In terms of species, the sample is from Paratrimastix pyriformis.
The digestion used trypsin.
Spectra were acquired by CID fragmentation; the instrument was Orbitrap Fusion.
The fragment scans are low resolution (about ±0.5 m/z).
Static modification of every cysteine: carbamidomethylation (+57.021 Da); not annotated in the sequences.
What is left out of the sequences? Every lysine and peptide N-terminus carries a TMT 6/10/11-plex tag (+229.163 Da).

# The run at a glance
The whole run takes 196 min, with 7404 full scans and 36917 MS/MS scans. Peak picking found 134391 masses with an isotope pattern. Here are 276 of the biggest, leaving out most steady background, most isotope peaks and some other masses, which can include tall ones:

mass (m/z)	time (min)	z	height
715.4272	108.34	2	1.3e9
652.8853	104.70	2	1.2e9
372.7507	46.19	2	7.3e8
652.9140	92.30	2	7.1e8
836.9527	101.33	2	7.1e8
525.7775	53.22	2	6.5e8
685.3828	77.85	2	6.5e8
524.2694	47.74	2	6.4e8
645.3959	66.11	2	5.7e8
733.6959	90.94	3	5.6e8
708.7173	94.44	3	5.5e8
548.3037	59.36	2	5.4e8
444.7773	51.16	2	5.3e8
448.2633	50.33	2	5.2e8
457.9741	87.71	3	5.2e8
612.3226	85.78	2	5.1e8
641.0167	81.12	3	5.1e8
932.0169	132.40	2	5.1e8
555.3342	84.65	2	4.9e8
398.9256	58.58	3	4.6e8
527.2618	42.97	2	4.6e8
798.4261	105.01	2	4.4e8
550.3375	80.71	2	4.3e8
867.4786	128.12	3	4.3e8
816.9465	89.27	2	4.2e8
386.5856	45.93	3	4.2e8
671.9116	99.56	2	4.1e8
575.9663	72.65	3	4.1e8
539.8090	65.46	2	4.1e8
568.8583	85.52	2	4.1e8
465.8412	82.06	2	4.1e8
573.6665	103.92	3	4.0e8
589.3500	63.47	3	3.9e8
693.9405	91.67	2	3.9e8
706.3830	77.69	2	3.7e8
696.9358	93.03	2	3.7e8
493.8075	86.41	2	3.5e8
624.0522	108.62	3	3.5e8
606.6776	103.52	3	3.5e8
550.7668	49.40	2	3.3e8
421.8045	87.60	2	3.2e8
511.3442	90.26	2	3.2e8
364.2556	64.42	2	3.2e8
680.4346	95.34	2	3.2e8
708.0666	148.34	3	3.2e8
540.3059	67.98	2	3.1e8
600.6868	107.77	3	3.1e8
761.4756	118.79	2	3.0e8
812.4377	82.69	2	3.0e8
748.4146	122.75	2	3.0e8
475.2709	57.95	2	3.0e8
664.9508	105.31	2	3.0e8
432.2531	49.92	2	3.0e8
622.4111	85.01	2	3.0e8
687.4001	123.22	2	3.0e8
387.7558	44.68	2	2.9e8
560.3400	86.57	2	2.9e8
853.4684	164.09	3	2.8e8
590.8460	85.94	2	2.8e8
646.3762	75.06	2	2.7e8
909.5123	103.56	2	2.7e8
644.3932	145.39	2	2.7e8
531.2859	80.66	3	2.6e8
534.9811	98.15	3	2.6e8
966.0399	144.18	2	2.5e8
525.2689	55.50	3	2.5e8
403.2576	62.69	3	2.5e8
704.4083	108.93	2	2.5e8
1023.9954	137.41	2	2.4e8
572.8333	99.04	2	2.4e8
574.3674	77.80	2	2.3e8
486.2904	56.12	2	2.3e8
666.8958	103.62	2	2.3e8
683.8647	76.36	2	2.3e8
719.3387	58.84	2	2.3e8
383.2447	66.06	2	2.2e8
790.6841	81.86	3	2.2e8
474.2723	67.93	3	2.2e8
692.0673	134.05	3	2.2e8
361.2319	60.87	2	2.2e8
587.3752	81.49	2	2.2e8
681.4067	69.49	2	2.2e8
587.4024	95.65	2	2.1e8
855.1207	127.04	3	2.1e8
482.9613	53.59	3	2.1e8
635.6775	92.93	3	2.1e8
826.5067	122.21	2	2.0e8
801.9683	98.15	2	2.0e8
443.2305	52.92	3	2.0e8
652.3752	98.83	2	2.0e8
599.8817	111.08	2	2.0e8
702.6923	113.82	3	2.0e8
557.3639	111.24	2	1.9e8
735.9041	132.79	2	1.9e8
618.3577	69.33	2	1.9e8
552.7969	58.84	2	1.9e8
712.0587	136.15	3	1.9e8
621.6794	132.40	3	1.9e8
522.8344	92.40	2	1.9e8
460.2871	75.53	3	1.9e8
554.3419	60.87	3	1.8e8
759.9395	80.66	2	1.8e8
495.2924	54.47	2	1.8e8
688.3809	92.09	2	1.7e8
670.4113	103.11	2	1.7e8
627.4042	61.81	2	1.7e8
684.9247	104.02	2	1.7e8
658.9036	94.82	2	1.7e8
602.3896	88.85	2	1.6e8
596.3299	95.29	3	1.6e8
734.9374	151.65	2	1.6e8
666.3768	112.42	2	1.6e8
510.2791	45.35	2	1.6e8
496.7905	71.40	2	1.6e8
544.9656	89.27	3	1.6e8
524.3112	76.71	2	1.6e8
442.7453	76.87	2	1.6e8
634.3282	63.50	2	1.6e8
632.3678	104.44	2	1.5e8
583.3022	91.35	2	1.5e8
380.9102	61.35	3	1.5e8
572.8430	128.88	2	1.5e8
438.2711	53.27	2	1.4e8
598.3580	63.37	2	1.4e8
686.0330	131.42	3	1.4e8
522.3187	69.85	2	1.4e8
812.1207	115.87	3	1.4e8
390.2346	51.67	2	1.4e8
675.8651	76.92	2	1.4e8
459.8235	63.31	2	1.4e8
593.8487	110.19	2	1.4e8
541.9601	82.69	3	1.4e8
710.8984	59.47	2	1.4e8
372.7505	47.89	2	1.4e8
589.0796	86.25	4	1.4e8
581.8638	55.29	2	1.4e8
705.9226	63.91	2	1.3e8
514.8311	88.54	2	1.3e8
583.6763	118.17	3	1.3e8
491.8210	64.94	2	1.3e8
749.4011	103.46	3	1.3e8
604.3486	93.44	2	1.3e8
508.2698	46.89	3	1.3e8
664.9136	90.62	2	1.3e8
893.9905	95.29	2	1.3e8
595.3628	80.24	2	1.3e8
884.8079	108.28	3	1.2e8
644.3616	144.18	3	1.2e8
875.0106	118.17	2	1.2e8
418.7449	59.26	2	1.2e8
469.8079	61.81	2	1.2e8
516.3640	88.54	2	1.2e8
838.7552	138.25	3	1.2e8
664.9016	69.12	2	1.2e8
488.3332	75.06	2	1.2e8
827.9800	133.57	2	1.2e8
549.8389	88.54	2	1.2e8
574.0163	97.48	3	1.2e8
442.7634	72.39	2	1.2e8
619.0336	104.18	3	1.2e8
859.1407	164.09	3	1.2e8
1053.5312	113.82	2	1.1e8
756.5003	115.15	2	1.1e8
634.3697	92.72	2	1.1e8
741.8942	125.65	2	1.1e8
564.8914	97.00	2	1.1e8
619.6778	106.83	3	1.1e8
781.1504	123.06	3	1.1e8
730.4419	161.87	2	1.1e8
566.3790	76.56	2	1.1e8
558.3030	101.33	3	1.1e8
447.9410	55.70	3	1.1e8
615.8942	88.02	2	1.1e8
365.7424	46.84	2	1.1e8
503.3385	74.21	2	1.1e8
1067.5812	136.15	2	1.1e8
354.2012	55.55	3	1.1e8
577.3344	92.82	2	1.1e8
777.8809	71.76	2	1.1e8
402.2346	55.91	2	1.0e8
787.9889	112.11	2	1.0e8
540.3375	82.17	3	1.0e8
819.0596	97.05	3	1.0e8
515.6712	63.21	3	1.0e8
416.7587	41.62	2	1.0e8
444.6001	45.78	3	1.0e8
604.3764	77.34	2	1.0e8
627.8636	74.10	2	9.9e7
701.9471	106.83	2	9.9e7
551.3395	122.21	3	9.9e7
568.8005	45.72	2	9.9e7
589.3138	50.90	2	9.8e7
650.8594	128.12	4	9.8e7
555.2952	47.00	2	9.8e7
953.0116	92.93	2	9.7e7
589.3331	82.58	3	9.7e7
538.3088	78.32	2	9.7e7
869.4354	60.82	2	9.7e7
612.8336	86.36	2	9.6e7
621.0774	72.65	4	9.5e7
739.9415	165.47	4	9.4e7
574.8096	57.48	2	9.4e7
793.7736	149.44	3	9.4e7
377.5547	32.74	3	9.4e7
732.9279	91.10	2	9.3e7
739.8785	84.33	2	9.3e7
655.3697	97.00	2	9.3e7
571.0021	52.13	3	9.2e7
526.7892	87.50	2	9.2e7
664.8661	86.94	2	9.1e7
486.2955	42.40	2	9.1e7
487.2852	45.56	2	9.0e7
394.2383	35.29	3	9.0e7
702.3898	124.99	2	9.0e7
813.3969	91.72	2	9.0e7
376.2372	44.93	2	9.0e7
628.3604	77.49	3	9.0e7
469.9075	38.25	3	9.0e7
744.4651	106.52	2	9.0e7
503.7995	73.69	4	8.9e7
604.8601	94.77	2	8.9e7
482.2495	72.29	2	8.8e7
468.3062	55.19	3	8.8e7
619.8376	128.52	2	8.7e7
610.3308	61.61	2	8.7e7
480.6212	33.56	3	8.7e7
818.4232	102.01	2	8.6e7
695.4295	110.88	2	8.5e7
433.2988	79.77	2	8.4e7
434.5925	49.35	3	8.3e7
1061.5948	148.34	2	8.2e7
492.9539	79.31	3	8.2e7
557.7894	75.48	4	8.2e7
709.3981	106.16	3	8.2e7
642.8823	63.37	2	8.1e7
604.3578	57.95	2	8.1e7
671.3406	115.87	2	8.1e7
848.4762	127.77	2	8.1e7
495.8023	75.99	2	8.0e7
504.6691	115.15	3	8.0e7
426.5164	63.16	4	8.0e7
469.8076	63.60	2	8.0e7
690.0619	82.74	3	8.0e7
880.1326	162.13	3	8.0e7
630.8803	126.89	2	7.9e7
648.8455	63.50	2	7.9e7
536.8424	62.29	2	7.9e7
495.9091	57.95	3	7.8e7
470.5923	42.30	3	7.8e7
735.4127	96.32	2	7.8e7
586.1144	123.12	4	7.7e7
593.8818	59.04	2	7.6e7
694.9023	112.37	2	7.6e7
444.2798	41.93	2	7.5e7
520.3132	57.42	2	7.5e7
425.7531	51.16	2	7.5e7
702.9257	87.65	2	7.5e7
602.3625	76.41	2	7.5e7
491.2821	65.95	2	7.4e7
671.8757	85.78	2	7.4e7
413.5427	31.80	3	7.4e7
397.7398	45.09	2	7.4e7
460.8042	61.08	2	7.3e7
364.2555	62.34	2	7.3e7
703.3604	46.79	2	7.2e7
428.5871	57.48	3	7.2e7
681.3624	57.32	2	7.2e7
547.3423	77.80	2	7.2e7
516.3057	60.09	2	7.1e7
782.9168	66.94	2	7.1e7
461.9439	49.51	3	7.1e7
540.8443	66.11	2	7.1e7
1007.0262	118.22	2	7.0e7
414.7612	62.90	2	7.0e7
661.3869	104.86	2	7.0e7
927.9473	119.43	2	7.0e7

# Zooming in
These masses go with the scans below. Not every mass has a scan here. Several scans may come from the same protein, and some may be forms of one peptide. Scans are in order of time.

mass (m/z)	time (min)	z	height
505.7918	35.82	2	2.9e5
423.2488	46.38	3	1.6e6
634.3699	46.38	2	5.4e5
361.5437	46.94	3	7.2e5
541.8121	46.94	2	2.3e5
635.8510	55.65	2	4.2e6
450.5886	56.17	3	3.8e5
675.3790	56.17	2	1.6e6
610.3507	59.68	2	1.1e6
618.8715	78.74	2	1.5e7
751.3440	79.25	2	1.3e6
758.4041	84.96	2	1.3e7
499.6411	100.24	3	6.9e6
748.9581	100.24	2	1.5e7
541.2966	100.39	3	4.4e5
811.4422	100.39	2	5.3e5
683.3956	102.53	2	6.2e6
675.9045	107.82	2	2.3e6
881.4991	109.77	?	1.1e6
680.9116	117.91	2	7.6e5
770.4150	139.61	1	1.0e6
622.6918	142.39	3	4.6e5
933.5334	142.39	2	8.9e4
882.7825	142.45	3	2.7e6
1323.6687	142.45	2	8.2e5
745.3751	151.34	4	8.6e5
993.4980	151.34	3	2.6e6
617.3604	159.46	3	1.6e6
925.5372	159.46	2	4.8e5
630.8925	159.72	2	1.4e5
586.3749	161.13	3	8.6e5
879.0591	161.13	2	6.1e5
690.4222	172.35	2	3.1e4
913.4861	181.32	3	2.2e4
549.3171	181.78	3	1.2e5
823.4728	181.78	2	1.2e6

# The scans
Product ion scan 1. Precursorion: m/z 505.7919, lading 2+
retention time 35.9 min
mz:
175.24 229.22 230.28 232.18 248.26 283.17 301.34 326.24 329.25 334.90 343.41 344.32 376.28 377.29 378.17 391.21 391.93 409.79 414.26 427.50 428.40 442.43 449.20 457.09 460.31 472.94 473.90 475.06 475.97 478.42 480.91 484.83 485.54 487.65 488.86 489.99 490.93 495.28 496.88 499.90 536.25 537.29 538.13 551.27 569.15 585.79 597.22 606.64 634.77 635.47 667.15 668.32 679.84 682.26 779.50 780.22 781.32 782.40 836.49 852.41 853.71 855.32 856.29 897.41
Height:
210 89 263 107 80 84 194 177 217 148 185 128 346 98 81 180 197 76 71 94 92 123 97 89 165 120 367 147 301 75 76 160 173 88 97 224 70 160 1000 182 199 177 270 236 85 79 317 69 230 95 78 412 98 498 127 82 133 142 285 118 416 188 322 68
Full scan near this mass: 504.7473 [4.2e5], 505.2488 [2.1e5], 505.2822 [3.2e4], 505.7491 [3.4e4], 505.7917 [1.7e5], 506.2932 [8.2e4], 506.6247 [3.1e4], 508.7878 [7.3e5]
Proposed peptide: VMHAPAR (fairly confident, 95%)
Source protein: ATP-dependent RNA helicase (PAPYR_5797, A0ABQ8UGN2)
Ions assigned:
496.88 parent-H2O(2+)
682.26 y_6
668.32 b_4
597.22 b_3
836.49 b_6
551.27 y_5
329.25 b_1
175.24 y_1
301.34 a_1
460.31 b_2
414.26 y_4

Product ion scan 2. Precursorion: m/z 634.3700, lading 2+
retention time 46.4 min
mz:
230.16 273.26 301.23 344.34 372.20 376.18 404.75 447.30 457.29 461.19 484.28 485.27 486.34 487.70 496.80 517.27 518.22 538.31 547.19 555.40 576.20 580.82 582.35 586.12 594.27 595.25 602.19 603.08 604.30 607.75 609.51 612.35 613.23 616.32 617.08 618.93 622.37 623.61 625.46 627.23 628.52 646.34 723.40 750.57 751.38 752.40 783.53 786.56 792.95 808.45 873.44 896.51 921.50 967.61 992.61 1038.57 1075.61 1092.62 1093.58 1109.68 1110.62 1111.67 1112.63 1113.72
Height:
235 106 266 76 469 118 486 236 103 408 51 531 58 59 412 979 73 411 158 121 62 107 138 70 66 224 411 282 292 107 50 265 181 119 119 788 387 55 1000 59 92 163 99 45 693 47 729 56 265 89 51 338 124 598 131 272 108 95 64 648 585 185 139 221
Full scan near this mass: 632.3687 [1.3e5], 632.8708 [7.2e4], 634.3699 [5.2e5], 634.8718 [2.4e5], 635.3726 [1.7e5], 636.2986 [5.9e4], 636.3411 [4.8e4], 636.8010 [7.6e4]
Proposed peptide: AAIHEGLATR (confident, 99%)
Source protein: NADH:flavin oxidoreductase (PAPYR_4020, A0ABQ8UNS5)
Ions assigned:
625.46 parent-H2O(2+)
517.27 y_5
783.53 y_7
751.38 b_5
967.61 y_9
485.27 b_3
404.75 b_6(2+)
372.20 b_2
496.80 b_8(2+)
622.37 b_4
896.51 y_8
604.30 b_4-H2O
301.23 b_1
646.34 y_6
992.61 b_8
921.50 b_7
376.18 b_5(2+)
1075.61 b_9-H2O
273.26 a_1
457.29 a_3
723.40 a_5
808.45 b_6
344.34 a_2
518.22 y_5 13C
594.27 a_4
1093.58 b_9
486.34 b_3 13C
484.28 y_9(2+)
752.40 b_5 13C

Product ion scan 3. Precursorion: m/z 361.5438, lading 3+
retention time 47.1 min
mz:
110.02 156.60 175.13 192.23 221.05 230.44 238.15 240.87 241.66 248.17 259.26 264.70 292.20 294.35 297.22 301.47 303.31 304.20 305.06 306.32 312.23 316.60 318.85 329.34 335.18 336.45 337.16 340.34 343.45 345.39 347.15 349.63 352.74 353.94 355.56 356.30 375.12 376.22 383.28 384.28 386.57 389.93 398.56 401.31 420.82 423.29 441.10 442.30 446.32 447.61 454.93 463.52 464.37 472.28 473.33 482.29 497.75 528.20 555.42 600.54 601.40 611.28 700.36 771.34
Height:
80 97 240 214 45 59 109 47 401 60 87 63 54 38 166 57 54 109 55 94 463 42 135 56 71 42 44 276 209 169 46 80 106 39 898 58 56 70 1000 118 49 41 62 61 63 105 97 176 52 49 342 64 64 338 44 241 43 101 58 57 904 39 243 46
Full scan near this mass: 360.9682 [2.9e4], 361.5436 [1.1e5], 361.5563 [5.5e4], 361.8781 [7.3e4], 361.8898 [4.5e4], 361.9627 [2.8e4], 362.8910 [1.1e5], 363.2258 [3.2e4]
Proposed peptide: LEEVAHR (confident, 99%)
Source protein: Cilia- and flagella-associated protein 43 (PAPYR_3957, A0ABQ8UL20)
Ions assigned:
383.28 y_3
601.40 b_3
355.56 parent-H2O(3+)
312.23 y_2
241.66 y_4(2+)
454.93 b_6(2+)
472.28 b_2
700.36 b_4
482.29 y_4
175.13 y_1
192.23 y_3(2+)
297.22 y_5-H2O(2+)
384.28 y_3 13C
156.60 y_2(2+)
306.32 y_5(2+)
110.02 Imm-H
473.33 b_2 13C
611.28 y_5

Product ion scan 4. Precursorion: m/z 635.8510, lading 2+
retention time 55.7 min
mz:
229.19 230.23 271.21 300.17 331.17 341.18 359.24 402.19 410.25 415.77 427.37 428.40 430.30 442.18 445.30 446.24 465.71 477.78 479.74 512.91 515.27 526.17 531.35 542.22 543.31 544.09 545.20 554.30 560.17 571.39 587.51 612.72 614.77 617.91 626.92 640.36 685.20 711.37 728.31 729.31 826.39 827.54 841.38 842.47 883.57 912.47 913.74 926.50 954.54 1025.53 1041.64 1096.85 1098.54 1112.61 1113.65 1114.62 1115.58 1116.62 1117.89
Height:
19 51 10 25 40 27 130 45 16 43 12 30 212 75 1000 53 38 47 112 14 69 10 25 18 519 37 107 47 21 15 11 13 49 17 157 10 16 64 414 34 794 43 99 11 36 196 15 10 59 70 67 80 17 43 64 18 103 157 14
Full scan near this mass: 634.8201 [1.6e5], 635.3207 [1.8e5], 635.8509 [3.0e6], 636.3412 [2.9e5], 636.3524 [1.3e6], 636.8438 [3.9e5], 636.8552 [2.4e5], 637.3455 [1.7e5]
Proposed peptide: EALPADGAAAR (confident, 99%)
Source protein: ATP-dependent RNA helicase (PAPYR_5797, A0ABQ8UGN2)
Ions assigned:
445.30 y_5
826.39 b_6
543.31 b_3
728.31 y_8
430.30 b_2
912.47 y_10
626.92 parent-H2O(2+)
359.24 b_1
841.38 y_9
1025.53 b_9
515.27 a_3
954.54 b_8
446.24 y_5 13C
402.19 a_2
827.54 b_6 13C
331.17 a_1
883.57 b_7
729.31 y_8 13C
300.17 y_3-NH3
560.17 y_6
842.47 y_9 13C

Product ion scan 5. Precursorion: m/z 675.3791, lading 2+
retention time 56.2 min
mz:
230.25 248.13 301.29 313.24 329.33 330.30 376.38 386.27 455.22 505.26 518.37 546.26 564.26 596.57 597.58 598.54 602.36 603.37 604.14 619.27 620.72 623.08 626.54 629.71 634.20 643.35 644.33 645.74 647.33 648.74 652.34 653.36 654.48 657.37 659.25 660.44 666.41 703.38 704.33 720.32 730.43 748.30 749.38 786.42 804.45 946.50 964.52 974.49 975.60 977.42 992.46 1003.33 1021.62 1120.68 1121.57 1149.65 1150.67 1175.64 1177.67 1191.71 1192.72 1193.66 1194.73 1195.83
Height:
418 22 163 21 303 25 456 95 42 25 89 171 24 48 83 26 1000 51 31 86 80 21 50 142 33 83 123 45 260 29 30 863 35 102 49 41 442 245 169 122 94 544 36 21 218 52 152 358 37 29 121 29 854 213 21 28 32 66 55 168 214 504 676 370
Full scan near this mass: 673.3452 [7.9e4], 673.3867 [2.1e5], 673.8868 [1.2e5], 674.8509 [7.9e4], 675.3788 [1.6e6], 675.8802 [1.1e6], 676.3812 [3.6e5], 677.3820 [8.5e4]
Proposed peptide: VGCTTPEK (confident, 99%)
Source protein: Glycolipid transfer protein (PAPYR_5931, A0ABQ8UIY4)
Ions assigned:
602.36 y_3
1021.62 y_7
748.30 b_5
376.38 y_1
666.41 parent-H2O(2+)
974.49 b_7
329.33 b_1
647.33 b_4
703.38 y_4
804.45 y_5
546.26 b_3
301.29 a_1
964.52 y_6
386.27 b_2
730.43 b_5-H2O
518.37 a_3
603.37 y_3 13C
975.60 b_7 13C
749.38 b_5 13C
505.26 y_2
786.42 y_5-H2O

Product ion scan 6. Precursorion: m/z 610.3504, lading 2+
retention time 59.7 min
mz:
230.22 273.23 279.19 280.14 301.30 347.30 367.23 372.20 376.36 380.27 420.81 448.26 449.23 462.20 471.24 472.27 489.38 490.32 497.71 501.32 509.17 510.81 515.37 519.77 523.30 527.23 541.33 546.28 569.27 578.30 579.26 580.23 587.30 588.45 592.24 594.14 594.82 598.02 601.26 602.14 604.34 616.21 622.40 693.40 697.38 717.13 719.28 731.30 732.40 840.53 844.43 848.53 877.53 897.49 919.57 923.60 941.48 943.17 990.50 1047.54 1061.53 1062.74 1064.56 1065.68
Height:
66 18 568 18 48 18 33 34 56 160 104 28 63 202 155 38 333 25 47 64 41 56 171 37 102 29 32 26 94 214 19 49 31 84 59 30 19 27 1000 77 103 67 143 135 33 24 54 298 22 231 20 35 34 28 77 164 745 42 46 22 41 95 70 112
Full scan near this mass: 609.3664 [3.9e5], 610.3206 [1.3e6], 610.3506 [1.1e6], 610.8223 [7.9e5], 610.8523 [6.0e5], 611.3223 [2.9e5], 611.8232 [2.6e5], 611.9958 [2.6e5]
Proposed peptide: AAEDDLK (confident, 99%)
Source protein: ATP-dependent RNA helicase (PAPYR_5797, A0ABQ8UGN2)
Ions assigned:
601.26 parent-H2O(2+)
489.38 y_2
731.30 b_5
471.24 y_2-H2O
604.34 y_3
919.57 y_6
616.21 b_4
501.32 b_3
376.36 y_1
301.30 b_1
848.53 y_5
372.20 b_2
587.30 y_3-NH3
490.32 y_2 13C
732.40 b_5 13C
844.43 b_6
273.23 a_1

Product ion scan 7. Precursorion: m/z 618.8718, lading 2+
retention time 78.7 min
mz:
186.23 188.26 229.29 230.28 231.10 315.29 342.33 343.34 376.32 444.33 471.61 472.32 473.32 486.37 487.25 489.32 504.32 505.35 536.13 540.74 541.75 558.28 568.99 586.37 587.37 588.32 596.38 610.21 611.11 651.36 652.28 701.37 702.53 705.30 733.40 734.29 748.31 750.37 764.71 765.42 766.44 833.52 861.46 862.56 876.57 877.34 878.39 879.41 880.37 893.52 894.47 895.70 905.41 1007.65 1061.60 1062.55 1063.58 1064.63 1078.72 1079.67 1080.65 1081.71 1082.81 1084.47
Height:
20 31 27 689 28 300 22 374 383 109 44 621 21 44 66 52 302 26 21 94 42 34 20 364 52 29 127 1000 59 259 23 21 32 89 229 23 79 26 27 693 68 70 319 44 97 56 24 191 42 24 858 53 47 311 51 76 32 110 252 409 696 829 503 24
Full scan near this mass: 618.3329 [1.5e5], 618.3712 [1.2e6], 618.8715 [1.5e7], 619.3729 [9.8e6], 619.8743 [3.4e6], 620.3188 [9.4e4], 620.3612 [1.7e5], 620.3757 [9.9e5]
Proposed peptide: no reliable match

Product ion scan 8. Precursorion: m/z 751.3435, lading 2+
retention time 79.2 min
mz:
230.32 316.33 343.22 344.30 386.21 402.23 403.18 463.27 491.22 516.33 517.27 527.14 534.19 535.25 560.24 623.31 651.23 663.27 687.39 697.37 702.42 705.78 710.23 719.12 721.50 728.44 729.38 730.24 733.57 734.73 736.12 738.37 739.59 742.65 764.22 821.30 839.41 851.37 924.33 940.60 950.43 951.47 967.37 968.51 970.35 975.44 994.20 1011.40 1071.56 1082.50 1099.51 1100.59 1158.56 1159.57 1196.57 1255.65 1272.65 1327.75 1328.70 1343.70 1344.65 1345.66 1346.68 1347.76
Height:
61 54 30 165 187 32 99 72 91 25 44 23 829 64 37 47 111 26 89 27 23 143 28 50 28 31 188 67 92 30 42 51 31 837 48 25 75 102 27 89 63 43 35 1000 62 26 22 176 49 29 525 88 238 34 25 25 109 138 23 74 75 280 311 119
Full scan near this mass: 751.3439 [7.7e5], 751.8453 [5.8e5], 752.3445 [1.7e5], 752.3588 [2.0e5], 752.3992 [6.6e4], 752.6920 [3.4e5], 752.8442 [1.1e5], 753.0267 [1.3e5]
Proposed peptide: NFCSTEMPMR (confident, 99%)
Source protein: Glycolipid transfer protein (PAPYR_5931, A0ABQ8UIY4)
Ions assigned:
968.51 b_6
742.65 parent-H2O(2+)
534.19 y_4
1099.51 b_7
1158.56 y_9
386.21 y_3-NH3
1011.40 y_8
344.30 b_1
1327.75 b_9
651.23 b_3
851.37 y_7
403.18 y_3
491.22 b_2
1100.59 b_7 13C
839.41 b_5
463.27 a_2
535.25 y_4 13C
950.43 b_6-H2O
316.33 a_1
738.37 b_4
1071.56 a_7
764.22 y_6
623.31 a_3
517.27 y_4-NH3
1159.57 y_9 13C
1082.50 b_7-NH3
721.50 b_4-NH3
710.23 a_4
663.27 y_5
516.33 y_4-H2O
1196.57 b_8
821.30 b_5-H2O
1328.70 b_9 13C

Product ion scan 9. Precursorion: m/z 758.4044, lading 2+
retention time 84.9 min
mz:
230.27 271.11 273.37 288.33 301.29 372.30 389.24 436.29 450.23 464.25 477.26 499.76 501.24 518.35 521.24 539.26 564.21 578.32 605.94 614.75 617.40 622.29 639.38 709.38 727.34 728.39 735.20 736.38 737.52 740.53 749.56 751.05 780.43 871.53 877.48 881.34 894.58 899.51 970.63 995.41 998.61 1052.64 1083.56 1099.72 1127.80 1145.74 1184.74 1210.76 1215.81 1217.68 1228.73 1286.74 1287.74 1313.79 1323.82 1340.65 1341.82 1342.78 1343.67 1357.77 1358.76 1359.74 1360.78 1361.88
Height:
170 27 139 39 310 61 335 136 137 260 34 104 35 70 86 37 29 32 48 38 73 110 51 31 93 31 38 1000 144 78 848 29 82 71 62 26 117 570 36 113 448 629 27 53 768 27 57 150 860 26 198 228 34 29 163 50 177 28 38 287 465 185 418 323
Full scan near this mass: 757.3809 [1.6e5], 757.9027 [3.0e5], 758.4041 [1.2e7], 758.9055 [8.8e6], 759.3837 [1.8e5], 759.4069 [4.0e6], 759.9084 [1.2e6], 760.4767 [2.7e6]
Proposed peptide: AYGTNYVETLR (confident, 99%)
Source protein: Cilia- and flagella-associated protein 20 (PAPYR_8917, A0ABQ8U9N9)
Ions assigned:
736.38 b_5
1215.81 y_10
749.56 parent-H2O(2+)
1127.80 b_8
1052.64 y_9
899.51 b_6
998.61 b_7
389.24 y_3
301.29 b_1
464.25 b_2
1228.73 b_9
1341.82 b_10
1323.82 b_10-H2O
1210.76 b_9-H2O
737.52 b_5 13C
273.37 a_1
436.29 a_2
894.58 y_7
995.41 y_8
622.29 b_4
521.24 b_3
780.43 y_6
617.40 y_5
871.53 a_6
518.35 y_4
877.48 y_7-NH3
372.30 y_3-NH3
1099.72 a_8
288.33 y_2
970.63 a_7
1313.79 a_10
1342.78 b_10 13C

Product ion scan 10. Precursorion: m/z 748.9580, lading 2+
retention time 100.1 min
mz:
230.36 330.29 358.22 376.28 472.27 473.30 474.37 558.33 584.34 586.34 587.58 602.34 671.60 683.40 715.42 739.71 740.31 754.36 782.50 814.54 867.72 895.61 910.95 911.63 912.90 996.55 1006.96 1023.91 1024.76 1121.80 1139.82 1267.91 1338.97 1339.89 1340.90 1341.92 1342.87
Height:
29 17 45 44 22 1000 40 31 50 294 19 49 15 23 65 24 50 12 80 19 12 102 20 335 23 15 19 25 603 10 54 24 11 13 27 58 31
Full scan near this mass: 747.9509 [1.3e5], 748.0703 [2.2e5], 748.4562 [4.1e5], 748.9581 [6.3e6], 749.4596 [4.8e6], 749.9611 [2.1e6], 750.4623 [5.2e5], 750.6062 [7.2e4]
Proposed peptide: QDLPVLEPK (confident, 99%)
Source protein: arginine--tRNA ligase (PAPYR_3916, A0ABQ8UKX4)
Ions assigned:
473.30 b_2 or y_2
1024.76 y_7
911.63 y_6
586.34 b_3
895.61 b_6
782.50 b_5
715.42 y_4
1139.82 y_8
584.34 y_3-H2O
602.34 y_3
376.28 y_1
558.33 a_3
683.40 b_4
814.54 y_5
330.29 a_1

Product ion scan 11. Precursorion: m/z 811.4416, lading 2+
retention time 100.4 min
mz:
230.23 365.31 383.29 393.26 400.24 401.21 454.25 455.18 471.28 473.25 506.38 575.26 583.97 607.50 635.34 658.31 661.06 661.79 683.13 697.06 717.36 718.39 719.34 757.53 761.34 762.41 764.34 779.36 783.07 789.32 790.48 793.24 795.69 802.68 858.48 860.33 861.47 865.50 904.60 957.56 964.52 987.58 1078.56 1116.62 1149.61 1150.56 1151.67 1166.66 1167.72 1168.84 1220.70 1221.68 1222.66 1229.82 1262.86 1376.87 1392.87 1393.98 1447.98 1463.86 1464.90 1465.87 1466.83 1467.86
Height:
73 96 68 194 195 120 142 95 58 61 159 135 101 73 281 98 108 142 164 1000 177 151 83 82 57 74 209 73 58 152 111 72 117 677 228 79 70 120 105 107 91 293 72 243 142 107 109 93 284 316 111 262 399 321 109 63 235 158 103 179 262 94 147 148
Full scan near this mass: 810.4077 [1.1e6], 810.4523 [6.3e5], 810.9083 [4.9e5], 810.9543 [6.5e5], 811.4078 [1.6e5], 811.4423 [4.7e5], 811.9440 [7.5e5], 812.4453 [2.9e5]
Proposed peptide: YLEETVNAINAR (confident, 99%)
Source protein: Transport protein particle (TRAPP) component (PAPYR_4871, A0ABQ8UJB8)
Ions assigned:
802.68 parent-H2O(2+)
1229.82 y_11
987.58 y_9
635.34 b_3
1116.62 y_10
858.48 y_8
764.34 b_4
393.26 b_1
506.38 b_2
1149.61 b_8
865.50 b_5
1262.86 b_9
1150.56 b_8 13C
658.31 y_6
365.31 a_1
964.52 b_6
757.53 y_7
607.50 a_3
1078.56 b_7
1376.87 b_10
473.25 y_4

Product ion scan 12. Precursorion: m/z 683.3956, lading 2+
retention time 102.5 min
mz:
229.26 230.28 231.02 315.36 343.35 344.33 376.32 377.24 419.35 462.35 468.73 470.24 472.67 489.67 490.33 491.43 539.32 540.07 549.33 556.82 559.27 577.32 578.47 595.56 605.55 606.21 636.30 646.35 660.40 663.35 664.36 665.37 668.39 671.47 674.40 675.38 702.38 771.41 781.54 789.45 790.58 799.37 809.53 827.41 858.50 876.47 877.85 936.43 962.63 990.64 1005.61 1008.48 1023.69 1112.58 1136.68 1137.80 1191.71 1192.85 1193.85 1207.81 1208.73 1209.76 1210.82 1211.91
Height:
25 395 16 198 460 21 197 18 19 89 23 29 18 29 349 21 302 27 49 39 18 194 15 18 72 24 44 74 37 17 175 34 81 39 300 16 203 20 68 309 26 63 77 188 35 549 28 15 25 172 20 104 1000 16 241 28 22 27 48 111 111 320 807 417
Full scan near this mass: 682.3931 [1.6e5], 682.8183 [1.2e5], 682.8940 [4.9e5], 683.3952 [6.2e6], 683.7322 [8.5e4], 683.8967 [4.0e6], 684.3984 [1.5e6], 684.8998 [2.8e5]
Proposed peptide: LFSSYYK (confident, 99%)
Source protein: arginine--tRNA ligase (PAPYR_3916, A0ABQ8UKX4)
Ions assigned:
1023.69 y_6
876.47 y_5
343.35 b_1
490.33 b_2
789.45 y_4
539.32 y_2
674.40 parent-H2O(2+)
702.38 y_3
315.36 a_1
376.32 y_1
577.32 b_3
827.41 b_5
664.36 b_4
990.64 b_6
462.35 a_2
809.53 b_5-H2O
646.35 b_4-H2O
799.37 a_5
549.33 a_3
636.30 a_4
858.50 y_5-H2O
665.37 b_4 13C
790.58 y_4 13C
491.43 b_2 13C
1005.61 y_6-H2O
771.41 y_4-H2O
377.24 y_1 13C
578.47 b_3 13C

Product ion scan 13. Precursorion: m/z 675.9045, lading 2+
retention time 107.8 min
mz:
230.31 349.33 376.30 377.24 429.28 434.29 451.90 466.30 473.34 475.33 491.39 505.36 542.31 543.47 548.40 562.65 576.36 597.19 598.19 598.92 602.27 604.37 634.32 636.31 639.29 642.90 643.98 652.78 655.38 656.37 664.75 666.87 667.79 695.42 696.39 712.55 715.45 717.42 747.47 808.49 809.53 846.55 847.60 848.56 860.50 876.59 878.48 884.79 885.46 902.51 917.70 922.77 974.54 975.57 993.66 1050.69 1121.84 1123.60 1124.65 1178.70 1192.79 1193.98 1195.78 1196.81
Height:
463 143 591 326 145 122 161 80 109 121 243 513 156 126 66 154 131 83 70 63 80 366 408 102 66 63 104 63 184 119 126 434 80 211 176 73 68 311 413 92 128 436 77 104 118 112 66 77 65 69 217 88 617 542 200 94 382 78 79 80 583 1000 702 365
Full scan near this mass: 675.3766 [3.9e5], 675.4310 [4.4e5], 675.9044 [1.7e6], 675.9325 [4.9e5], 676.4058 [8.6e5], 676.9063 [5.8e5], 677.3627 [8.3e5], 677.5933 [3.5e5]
Proposed peptide: FGGLLEEK (confident, 99%)
Source protein: Cilia- and flagella-associated protein 43 (PAPYR_3957, A0ABQ8UL20)
Ions assigned:
974.54 y_7
376.30 y_1
505.36 y_2
846.55 b_6
666.87 parent-H2O(2+)
747.47 y_4
634.32 y_3
604.37 b_4
717.42 b_5
491.39 b_3
917.70 y_6
349.33 a_1
576.36 a_4
434.29 b_2
860.50 y_5
473.34 b_3-H2O
847.60 b_6 13C

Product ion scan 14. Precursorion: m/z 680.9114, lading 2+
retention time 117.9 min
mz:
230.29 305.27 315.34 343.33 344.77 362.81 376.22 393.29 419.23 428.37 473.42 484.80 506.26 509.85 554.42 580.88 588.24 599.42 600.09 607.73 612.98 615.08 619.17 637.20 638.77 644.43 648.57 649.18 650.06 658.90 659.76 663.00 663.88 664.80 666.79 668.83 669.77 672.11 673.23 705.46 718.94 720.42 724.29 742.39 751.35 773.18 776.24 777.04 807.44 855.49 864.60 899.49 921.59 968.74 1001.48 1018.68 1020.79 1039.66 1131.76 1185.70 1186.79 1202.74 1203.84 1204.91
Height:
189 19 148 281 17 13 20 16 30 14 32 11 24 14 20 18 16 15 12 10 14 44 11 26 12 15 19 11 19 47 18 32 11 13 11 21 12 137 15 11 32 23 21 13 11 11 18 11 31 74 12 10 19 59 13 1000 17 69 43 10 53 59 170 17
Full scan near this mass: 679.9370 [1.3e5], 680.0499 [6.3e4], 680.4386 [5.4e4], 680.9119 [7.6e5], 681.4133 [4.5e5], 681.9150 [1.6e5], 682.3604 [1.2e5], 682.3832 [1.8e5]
Proposed peptide: LPNSTLLAFR (confident, 99%)
Source protein: Peroxisomal assembly protein PEX3 (PAPYR_5495, A0ABQ8UHP2)
Ions assigned:
1018.68 y_9
343.33 b_1
315.34 a_1
672.11 parent-H2O(2+)
855.49 b_6
1039.66 b_8
968.74 b_7
1186.79 b_9
807.44 y_7
506.26 y_4
720.42 y_6
724.29 b_5-H2O
376.22 y_3-NH3

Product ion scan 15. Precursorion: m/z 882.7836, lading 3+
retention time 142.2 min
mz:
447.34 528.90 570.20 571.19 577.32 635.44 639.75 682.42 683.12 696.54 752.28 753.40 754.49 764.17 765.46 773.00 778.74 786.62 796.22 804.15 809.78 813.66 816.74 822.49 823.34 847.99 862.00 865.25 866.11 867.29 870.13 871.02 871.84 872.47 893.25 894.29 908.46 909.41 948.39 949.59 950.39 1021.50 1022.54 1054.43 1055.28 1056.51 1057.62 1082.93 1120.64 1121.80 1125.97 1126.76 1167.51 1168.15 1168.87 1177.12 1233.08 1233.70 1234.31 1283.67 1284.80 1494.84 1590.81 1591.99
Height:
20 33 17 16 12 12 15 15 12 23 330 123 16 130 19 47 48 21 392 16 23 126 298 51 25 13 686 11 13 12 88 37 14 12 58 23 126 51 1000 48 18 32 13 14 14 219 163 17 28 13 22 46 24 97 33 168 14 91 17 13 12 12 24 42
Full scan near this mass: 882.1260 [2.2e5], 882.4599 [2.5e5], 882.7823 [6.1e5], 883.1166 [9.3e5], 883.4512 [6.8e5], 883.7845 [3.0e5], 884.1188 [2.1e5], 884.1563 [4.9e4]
Proposed peptide: GGYQEEYPPLYVLRPDGSTLY (confident, 99%)
Source protein: arginine--tRNA ligase (PAPYR_3916, A0ABQ8UKX4)
Ions assigned:
948.39 b_14(2+)
796.22 y_14(2+)
752.28 y_7
1056.51 b_7
1057.62 b_7 13C
764.17 b_5 or b_11(2+)
813.66 b_12(2+)
908.46 y_8
753.40 y_7 13C
870.13 b_13(2+)
893.25 b_6
909.41 y_8 13C
1021.50 y_9
1120.64 y_10
1590.81 y_14
1167.51 b_19-H2O(2+)
894.29 b_6 13C
1125.97 b_18(2+)
1121.80 y_10 13C
1022.54 y_9 13C

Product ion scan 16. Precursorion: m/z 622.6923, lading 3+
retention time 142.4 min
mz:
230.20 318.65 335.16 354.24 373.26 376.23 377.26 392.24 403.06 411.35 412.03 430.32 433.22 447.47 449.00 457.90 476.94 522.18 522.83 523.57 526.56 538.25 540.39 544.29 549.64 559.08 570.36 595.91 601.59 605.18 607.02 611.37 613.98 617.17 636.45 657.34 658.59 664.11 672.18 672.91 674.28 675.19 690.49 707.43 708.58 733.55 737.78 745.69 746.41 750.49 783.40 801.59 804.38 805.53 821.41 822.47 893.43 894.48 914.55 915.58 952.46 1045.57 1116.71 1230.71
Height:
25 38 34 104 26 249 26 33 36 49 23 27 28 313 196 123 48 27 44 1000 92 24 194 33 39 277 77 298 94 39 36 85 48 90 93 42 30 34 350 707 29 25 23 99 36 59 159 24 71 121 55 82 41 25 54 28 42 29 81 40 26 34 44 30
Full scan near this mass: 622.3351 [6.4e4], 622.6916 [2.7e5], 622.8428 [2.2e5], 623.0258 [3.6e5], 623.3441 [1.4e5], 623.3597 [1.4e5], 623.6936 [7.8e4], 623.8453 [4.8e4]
Proposed peptide: NSILGSIMANIM[Oxidation]K (confident, 99%)
Source protein: arginine--tRNA ligase (PAPYR_3916, A0ABQ8UKX4)
Ions assigned:
523.57 b_8(2+) or y_2
672.18 b_11(2+)
559.08 b_9(2+)
376.23 y_1
449.00 b_7-H2O(2+)
457.90 b_7(2+)
750.49 y_4
636.45 y_3
526.56 b_3-H2O
617.17 parent-H2O(3+)
801.59 b_6
914.55 b_7
733.55 y_4-NH3
821.41 y_5
476.94 y_6(2+)
1116.71 b_9
657.34 b_4
915.58 b_7 13C
1045.57 b_8
544.29 b_3
1230.71 b_10
822.47 y_5 13C
377.26 y_1 13C
952.46 y_6

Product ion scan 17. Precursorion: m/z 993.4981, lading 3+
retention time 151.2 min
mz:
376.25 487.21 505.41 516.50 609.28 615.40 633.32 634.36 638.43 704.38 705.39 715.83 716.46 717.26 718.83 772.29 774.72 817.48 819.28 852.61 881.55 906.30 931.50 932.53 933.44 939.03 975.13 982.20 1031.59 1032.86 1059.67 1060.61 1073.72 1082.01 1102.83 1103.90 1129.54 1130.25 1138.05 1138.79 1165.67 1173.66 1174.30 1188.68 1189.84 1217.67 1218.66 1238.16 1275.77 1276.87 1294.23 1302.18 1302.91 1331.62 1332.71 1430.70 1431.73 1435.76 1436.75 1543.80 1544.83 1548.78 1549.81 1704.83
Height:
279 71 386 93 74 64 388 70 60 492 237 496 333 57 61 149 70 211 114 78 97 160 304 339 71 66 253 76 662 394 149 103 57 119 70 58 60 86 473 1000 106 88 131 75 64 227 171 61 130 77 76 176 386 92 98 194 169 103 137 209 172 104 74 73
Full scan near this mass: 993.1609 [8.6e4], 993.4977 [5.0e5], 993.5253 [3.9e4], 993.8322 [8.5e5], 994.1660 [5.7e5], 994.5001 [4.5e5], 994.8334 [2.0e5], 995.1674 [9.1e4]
Proposed peptide: CDQADLVWNVICSEQNLAQEK (confident, 99%)
Source protein: arginine--tRNA ligase (PAPYR_3916, A0ABQ8UKX4)
Ions assigned:
1031.59 b_7
715.83 b_10(2+)
704.38 y_4 or b_4
1138.05 b_17(2+) or y_17(2+)
633.32 y_3 or b_3
505.41 y_2
932.53 b_6
931.50 y_6
376.25 y_1
1217.67 b_8
817.48 y_5
1543.80 b_11
1430.70 b_10
1302.18 b_20(2+)
1544.83 b_11 13C
1218.66 b_8 13C
1431.73 b_10 13C
1059.67 y_7
772.29 b_11(2+)
1275.77 y_9
819.28 b_5
1548.78 y_11
1435.76 y_10
1060.61 y_7 13C
881.55 y_13(2+)
516.50 b_7(2+)
1331.62 b_9
1173.66 y_18(2+) or b_18(2+)
852.61 b_12(2+)
1276.87 y_9 13C
1188.68 y_8
609.28 b_8(2+)
1549.81 y_11 13C
933.44 b_6 13C
1189.84 y_8 13C
718.83 y_10(2+)
638.43 y_9(2+)

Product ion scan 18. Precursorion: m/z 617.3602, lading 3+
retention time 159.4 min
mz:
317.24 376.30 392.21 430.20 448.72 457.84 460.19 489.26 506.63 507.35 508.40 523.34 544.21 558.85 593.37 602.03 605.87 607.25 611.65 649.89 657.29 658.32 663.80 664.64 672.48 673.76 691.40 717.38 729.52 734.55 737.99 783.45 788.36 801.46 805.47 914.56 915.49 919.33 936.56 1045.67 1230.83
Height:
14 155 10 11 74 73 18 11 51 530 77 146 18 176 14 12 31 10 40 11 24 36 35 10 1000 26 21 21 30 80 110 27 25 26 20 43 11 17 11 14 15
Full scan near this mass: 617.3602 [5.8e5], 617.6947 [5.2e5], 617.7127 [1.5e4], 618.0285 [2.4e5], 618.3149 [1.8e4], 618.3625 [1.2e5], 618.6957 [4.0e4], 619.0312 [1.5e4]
Relative to scan 16, the neutral mass is about 16.00 Da lighter. The peaks in common include scan 16's b_4, b_6, b_7, b_7(2+), b_8, b_9(2+), b_11(2+) and y_1. Moved by the same mass: that scan's y_4 to 734.55, y_5 to 805.47, y_6 to 936.56.
Proposed peptide: NSILGSIMANIMK (confident, 99%)
Source protein: arginine--tRNA ligase (PAPYR_3916, A0ABQ8UKX4)
Ions assigned:
672.48 b_11(2+)
507.35 y_2
558.85 b_9(2+)
376.30 y_1
523.34 b_8(2+)
737.99 b_12(2+)
734.55 y_4
508.40 y_2 13C
448.72 b_7-H2O(2+)
457.84 b_7(2+)
914.56 b_7
611.65 parent-H2O(3+)
783.45 b_6-H2O
801.46 b_6
788.36 y_5-NH3
657.29 b_4
717.38 y_4-NH3
805.47 y_5
1045.67 b_8
936.56 y_6
915.49 b_7 13C

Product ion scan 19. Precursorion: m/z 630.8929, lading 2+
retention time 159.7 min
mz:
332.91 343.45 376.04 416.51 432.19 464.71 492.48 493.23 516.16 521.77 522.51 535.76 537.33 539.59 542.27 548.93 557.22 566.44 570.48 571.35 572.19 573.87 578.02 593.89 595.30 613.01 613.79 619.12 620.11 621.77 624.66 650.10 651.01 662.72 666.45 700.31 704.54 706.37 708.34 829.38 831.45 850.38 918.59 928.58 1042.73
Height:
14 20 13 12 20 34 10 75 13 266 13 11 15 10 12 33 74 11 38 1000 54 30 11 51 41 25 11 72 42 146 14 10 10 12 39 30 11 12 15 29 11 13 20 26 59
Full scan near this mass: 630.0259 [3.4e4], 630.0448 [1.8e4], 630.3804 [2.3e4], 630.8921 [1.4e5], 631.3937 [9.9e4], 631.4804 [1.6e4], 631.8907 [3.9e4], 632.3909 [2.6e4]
Proposed peptide: IPLIYVGGVT (fairly confident, 90%)
Source protein: NADH:flavin oxidoreductase (PAPYR_4020, A0ABQ8UNS5)
Ions assigned:
621.77 parent-H2O(2+)
1042.73 b_8
595.30 y_6
666.45 b_4
829.38 b_5
928.58 b_6
918.59 y_9
432.19 y_5

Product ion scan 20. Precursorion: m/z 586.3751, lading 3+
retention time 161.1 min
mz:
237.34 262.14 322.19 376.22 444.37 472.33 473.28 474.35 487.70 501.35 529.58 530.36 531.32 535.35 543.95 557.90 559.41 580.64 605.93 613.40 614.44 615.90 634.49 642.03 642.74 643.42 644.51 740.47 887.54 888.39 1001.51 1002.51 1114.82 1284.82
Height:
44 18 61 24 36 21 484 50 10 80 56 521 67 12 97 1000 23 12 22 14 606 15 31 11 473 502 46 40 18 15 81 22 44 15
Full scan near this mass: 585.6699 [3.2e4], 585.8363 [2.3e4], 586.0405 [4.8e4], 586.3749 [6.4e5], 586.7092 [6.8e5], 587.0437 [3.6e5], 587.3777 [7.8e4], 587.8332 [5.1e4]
Proposed peptide: LLNGLFNIIGPK (confident, 99%)
Source protein: Glycolipid transfer protein (PAPYR_5931, A0ABQ8UIY4)
Ions assigned:
557.90 b_8(2+)
614.44 b_9(2+)
530.36 y_3
643.42 y_4
473.28 y_2
642.74 b_10(2+)
1001.51 b_7
501.35 b_7(2+)
531.32 y_3 13C
322.19 y_4(2+)
474.35 y_2 13C
644.51 y_4 13C
237.34 y_2(2+)
1114.82 b_8
740.47 b_5
444.37 b_6(2+)
376.22 y_1
1002.51 b_7 13C
887.54 b_6
1284.82 b_10

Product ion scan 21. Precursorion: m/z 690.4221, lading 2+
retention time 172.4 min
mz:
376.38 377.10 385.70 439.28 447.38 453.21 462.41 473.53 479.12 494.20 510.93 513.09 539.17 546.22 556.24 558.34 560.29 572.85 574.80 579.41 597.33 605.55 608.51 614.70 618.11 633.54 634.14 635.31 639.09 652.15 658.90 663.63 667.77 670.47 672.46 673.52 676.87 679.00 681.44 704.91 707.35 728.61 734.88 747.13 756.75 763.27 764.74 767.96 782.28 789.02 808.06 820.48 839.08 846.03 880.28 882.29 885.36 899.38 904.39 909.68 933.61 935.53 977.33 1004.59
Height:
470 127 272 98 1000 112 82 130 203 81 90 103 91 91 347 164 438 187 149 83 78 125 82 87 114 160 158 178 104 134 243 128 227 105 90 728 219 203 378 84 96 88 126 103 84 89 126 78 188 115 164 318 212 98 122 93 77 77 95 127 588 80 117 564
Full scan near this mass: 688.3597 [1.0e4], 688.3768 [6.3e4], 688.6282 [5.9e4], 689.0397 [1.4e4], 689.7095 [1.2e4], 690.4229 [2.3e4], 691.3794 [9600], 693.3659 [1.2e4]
Proposed peptide: unknown

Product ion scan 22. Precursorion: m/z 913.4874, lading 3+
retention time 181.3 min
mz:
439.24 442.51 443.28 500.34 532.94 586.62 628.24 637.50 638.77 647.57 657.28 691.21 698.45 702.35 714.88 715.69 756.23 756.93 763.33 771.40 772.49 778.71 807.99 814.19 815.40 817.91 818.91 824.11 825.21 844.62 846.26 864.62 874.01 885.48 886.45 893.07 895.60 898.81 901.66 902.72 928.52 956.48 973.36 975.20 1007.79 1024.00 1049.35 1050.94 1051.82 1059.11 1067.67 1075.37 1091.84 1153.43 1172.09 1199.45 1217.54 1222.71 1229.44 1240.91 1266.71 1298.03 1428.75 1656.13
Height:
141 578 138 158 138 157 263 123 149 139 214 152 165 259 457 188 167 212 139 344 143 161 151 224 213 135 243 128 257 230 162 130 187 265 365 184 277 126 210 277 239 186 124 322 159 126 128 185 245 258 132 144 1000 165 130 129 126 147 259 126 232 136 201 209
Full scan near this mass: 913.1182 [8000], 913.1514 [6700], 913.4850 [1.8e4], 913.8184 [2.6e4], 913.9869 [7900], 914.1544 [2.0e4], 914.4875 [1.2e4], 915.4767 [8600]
Proposed peptide: DPDWAPFLSVALLQAEQADPVAR (fairly confident, 90%)
Source protein: WD repeat-containing protein 91 (PAPYR_1057, A0ABQ8UXC7)
Ions assigned:
1091.84 y_20(2+) or b_18(2+)
442.51 y_4
714.88 b_11(2+)
771.40 b_12(2+)
885.48 y_8
628.24 y_6
1428.75 b_11
956.48 y_9

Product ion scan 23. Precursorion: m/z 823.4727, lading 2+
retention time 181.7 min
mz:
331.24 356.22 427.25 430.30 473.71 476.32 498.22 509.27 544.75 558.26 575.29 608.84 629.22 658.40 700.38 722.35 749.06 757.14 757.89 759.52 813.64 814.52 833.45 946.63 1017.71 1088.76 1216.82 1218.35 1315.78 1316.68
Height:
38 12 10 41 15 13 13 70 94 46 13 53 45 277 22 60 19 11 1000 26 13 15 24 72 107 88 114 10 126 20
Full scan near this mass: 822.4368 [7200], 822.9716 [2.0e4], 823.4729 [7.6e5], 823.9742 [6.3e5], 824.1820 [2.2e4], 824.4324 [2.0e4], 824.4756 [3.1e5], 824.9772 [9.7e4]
Proposed peptide: VFVEELAAQVQAL (confident, 99%)
Source protein: arginine--tRNA ligase (PAPYR_3916, A0ABQ8UKX4)
Ions assigned:
1315.78 b_10
1216.82 b_9
1017.71 b_7
1088.76 b_8
946.63 b_6
558.26 y_5
629.22 y_6
430.30 y_4
331.24 y_3
833.45 b_5
700.38 y_7
1316.68 b_10 13C
476.32 b_2

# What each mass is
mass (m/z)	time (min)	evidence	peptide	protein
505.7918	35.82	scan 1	VMHAPAR	ATP-dependent RNA helicase (A0ABQ8UGN2)
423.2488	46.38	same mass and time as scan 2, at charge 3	AAIHEGLATR	NADH:flavin oxidoreductase (A0ABQ8UNS5)
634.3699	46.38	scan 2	AAIHEGLATR	NADH:flavin oxidoreductase (A0ABQ8UNS5)
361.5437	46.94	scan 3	LEEVAHR	Cilia- and flagella-associated protein 43 (A0ABQ8UL20)
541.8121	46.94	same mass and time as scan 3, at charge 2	LEEVAHR	Cilia- and flagella-associated protein 43 (A0ABQ8UL20)
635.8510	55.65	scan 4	EALPADGAAAR	ATP-dependent RNA helicase (A0ABQ8UGN2)
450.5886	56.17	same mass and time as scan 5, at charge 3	VGCTTPEK	Glycolipid transfer protein (A0ABQ8UIY4)
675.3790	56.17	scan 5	VGCTTPEK	Glycolipid transfer protein (A0ABQ8UIY4)
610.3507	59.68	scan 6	AAEDDLK	ATP-dependent RNA helicase (A0ABQ8UGN2)
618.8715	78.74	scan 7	not assigned	-
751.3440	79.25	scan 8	NFCSTEMPMR	Glycolipid transfer protein (A0ABQ8UIY4)
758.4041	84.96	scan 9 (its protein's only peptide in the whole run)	AYGTNYVETLR	Cilia- and flagella-associated protein 20 (A0ABQ8U9N9) (rests on one peptide)
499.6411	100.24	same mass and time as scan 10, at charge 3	QDLPVLEPK	arginine--tRNA ligase (A0ABQ8UKX4)
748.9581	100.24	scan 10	QDLPVLEPK	arginine--tRNA ligase (A0ABQ8UKX4)
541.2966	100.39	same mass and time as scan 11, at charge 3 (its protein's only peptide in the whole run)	YLEETVNAINAR	Transport protein particle (TRAPP) component (A0ABQ8UJB8) (rests on one peptide)
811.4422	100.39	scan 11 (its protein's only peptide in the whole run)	YLEETVNAINAR	Transport protein particle (TRAPP) component (A0ABQ8UJB8) (rests on one peptide)
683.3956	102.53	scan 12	LFSSYYK	arginine--tRNA ligase (A0ABQ8UKX4)
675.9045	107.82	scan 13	FGGLLEEK	Cilia- and flagella-associated protein 43 (A0ABQ8UL20)
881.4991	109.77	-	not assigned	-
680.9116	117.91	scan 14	LPNSTLLAFR	Peroxisomal assembly protein PEX3 (A0ABQ8UHP2)
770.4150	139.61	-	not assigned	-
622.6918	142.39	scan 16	NSILGSIMANIM[Oxidation]K	arginine--tRNA ligase (A0ABQ8UKX4)
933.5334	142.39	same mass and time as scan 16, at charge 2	NSILGSIMANIM[Oxidation]K	arginine--tRNA ligase (A0ABQ8UKX4)
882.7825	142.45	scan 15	GGYQEEYPPLYVLRPDGSTLY	arginine--tRNA ligase (A0ABQ8UKX4)
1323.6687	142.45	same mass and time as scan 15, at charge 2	GGYQEEYPPLYVLRPDGSTLY	arginine--tRNA ligase (A0ABQ8UKX4)
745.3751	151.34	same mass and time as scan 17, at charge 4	CDQADLVWNVICSEQNLAQEK	arginine--tRNA ligase (A0ABQ8UKX4)
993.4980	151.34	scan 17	CDQADLVWNVICSEQNLAQEK	arginine--tRNA ligase (A0ABQ8UKX4)
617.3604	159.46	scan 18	NSILGSIMANIMK	arginine--tRNA ligase (A0ABQ8UKX4)
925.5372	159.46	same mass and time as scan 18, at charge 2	NSILGSIMANIMK	arginine--tRNA ligase (A0ABQ8UKX4)
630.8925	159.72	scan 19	IPLIYVGGVT	NADH:flavin oxidoreductase (A0ABQ8UNS5)
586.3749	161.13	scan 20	LLNGLFNIIGPK	Glycolipid transfer protein (A0ABQ8UIY4)
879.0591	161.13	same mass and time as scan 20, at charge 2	LLNGLFNIIGPK	Glycolipid transfer protein (A0ABQ8UIY4)
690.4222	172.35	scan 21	not assigned	-
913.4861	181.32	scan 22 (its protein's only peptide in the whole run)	DPDWAPFLSVALLQAEQADPVAR	WD repeat-containing protein 91 (A0ABQ8UXC7) (rests on one peptide)
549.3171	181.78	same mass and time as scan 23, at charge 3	VFVEELAAQVQAL	arginine--tRNA ligase (A0ABQ8UKX4)
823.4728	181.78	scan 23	VFVEELAAQVQAL	arginine--tRNA ligase (A0ABQ8UKX4)

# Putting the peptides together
- Scans 1, 4 and 6: 3 peptides of ATP-dependent RNA helicase (PAPYR_5797, A0ABQ8UGN2). These scans cover residues 136-142, 478-488 and 917-923 of its 928 residues.
- Scans 2 and 19: 2 peptides of NADH:flavin oxidoreductase (PAPYR_4020, A0ABQ8UNS5). These scans cover residues 115-124 and 413-422 of its 1690 residues.
- Scans 3 and 13: 2 peptides of Cilia- and flagella-associated protein 43 (PAPYR_3957, A0ABQ8UL20). These scans cover residues 1084-1091 and 1628-1634 of its 1936 residues.
- Scans 5, 8 and 20: 3 peptides of Glycolipid transfer protein (PAPYR_5931, A0ABQ8UIY4). These scans cover residues 47-58, 125-134 and 174-181 of its 346 residues.
- Scans 10, 12, 15, 16, 17, 18 and 23: 6 peptides of arginine--tRNA ligase (PAPYR_3916, A0ABQ8UKX4). These scans cover residues 22-30, 60-72, 146-158, 389-409, 421-441 and 678-684 of its 729 residues.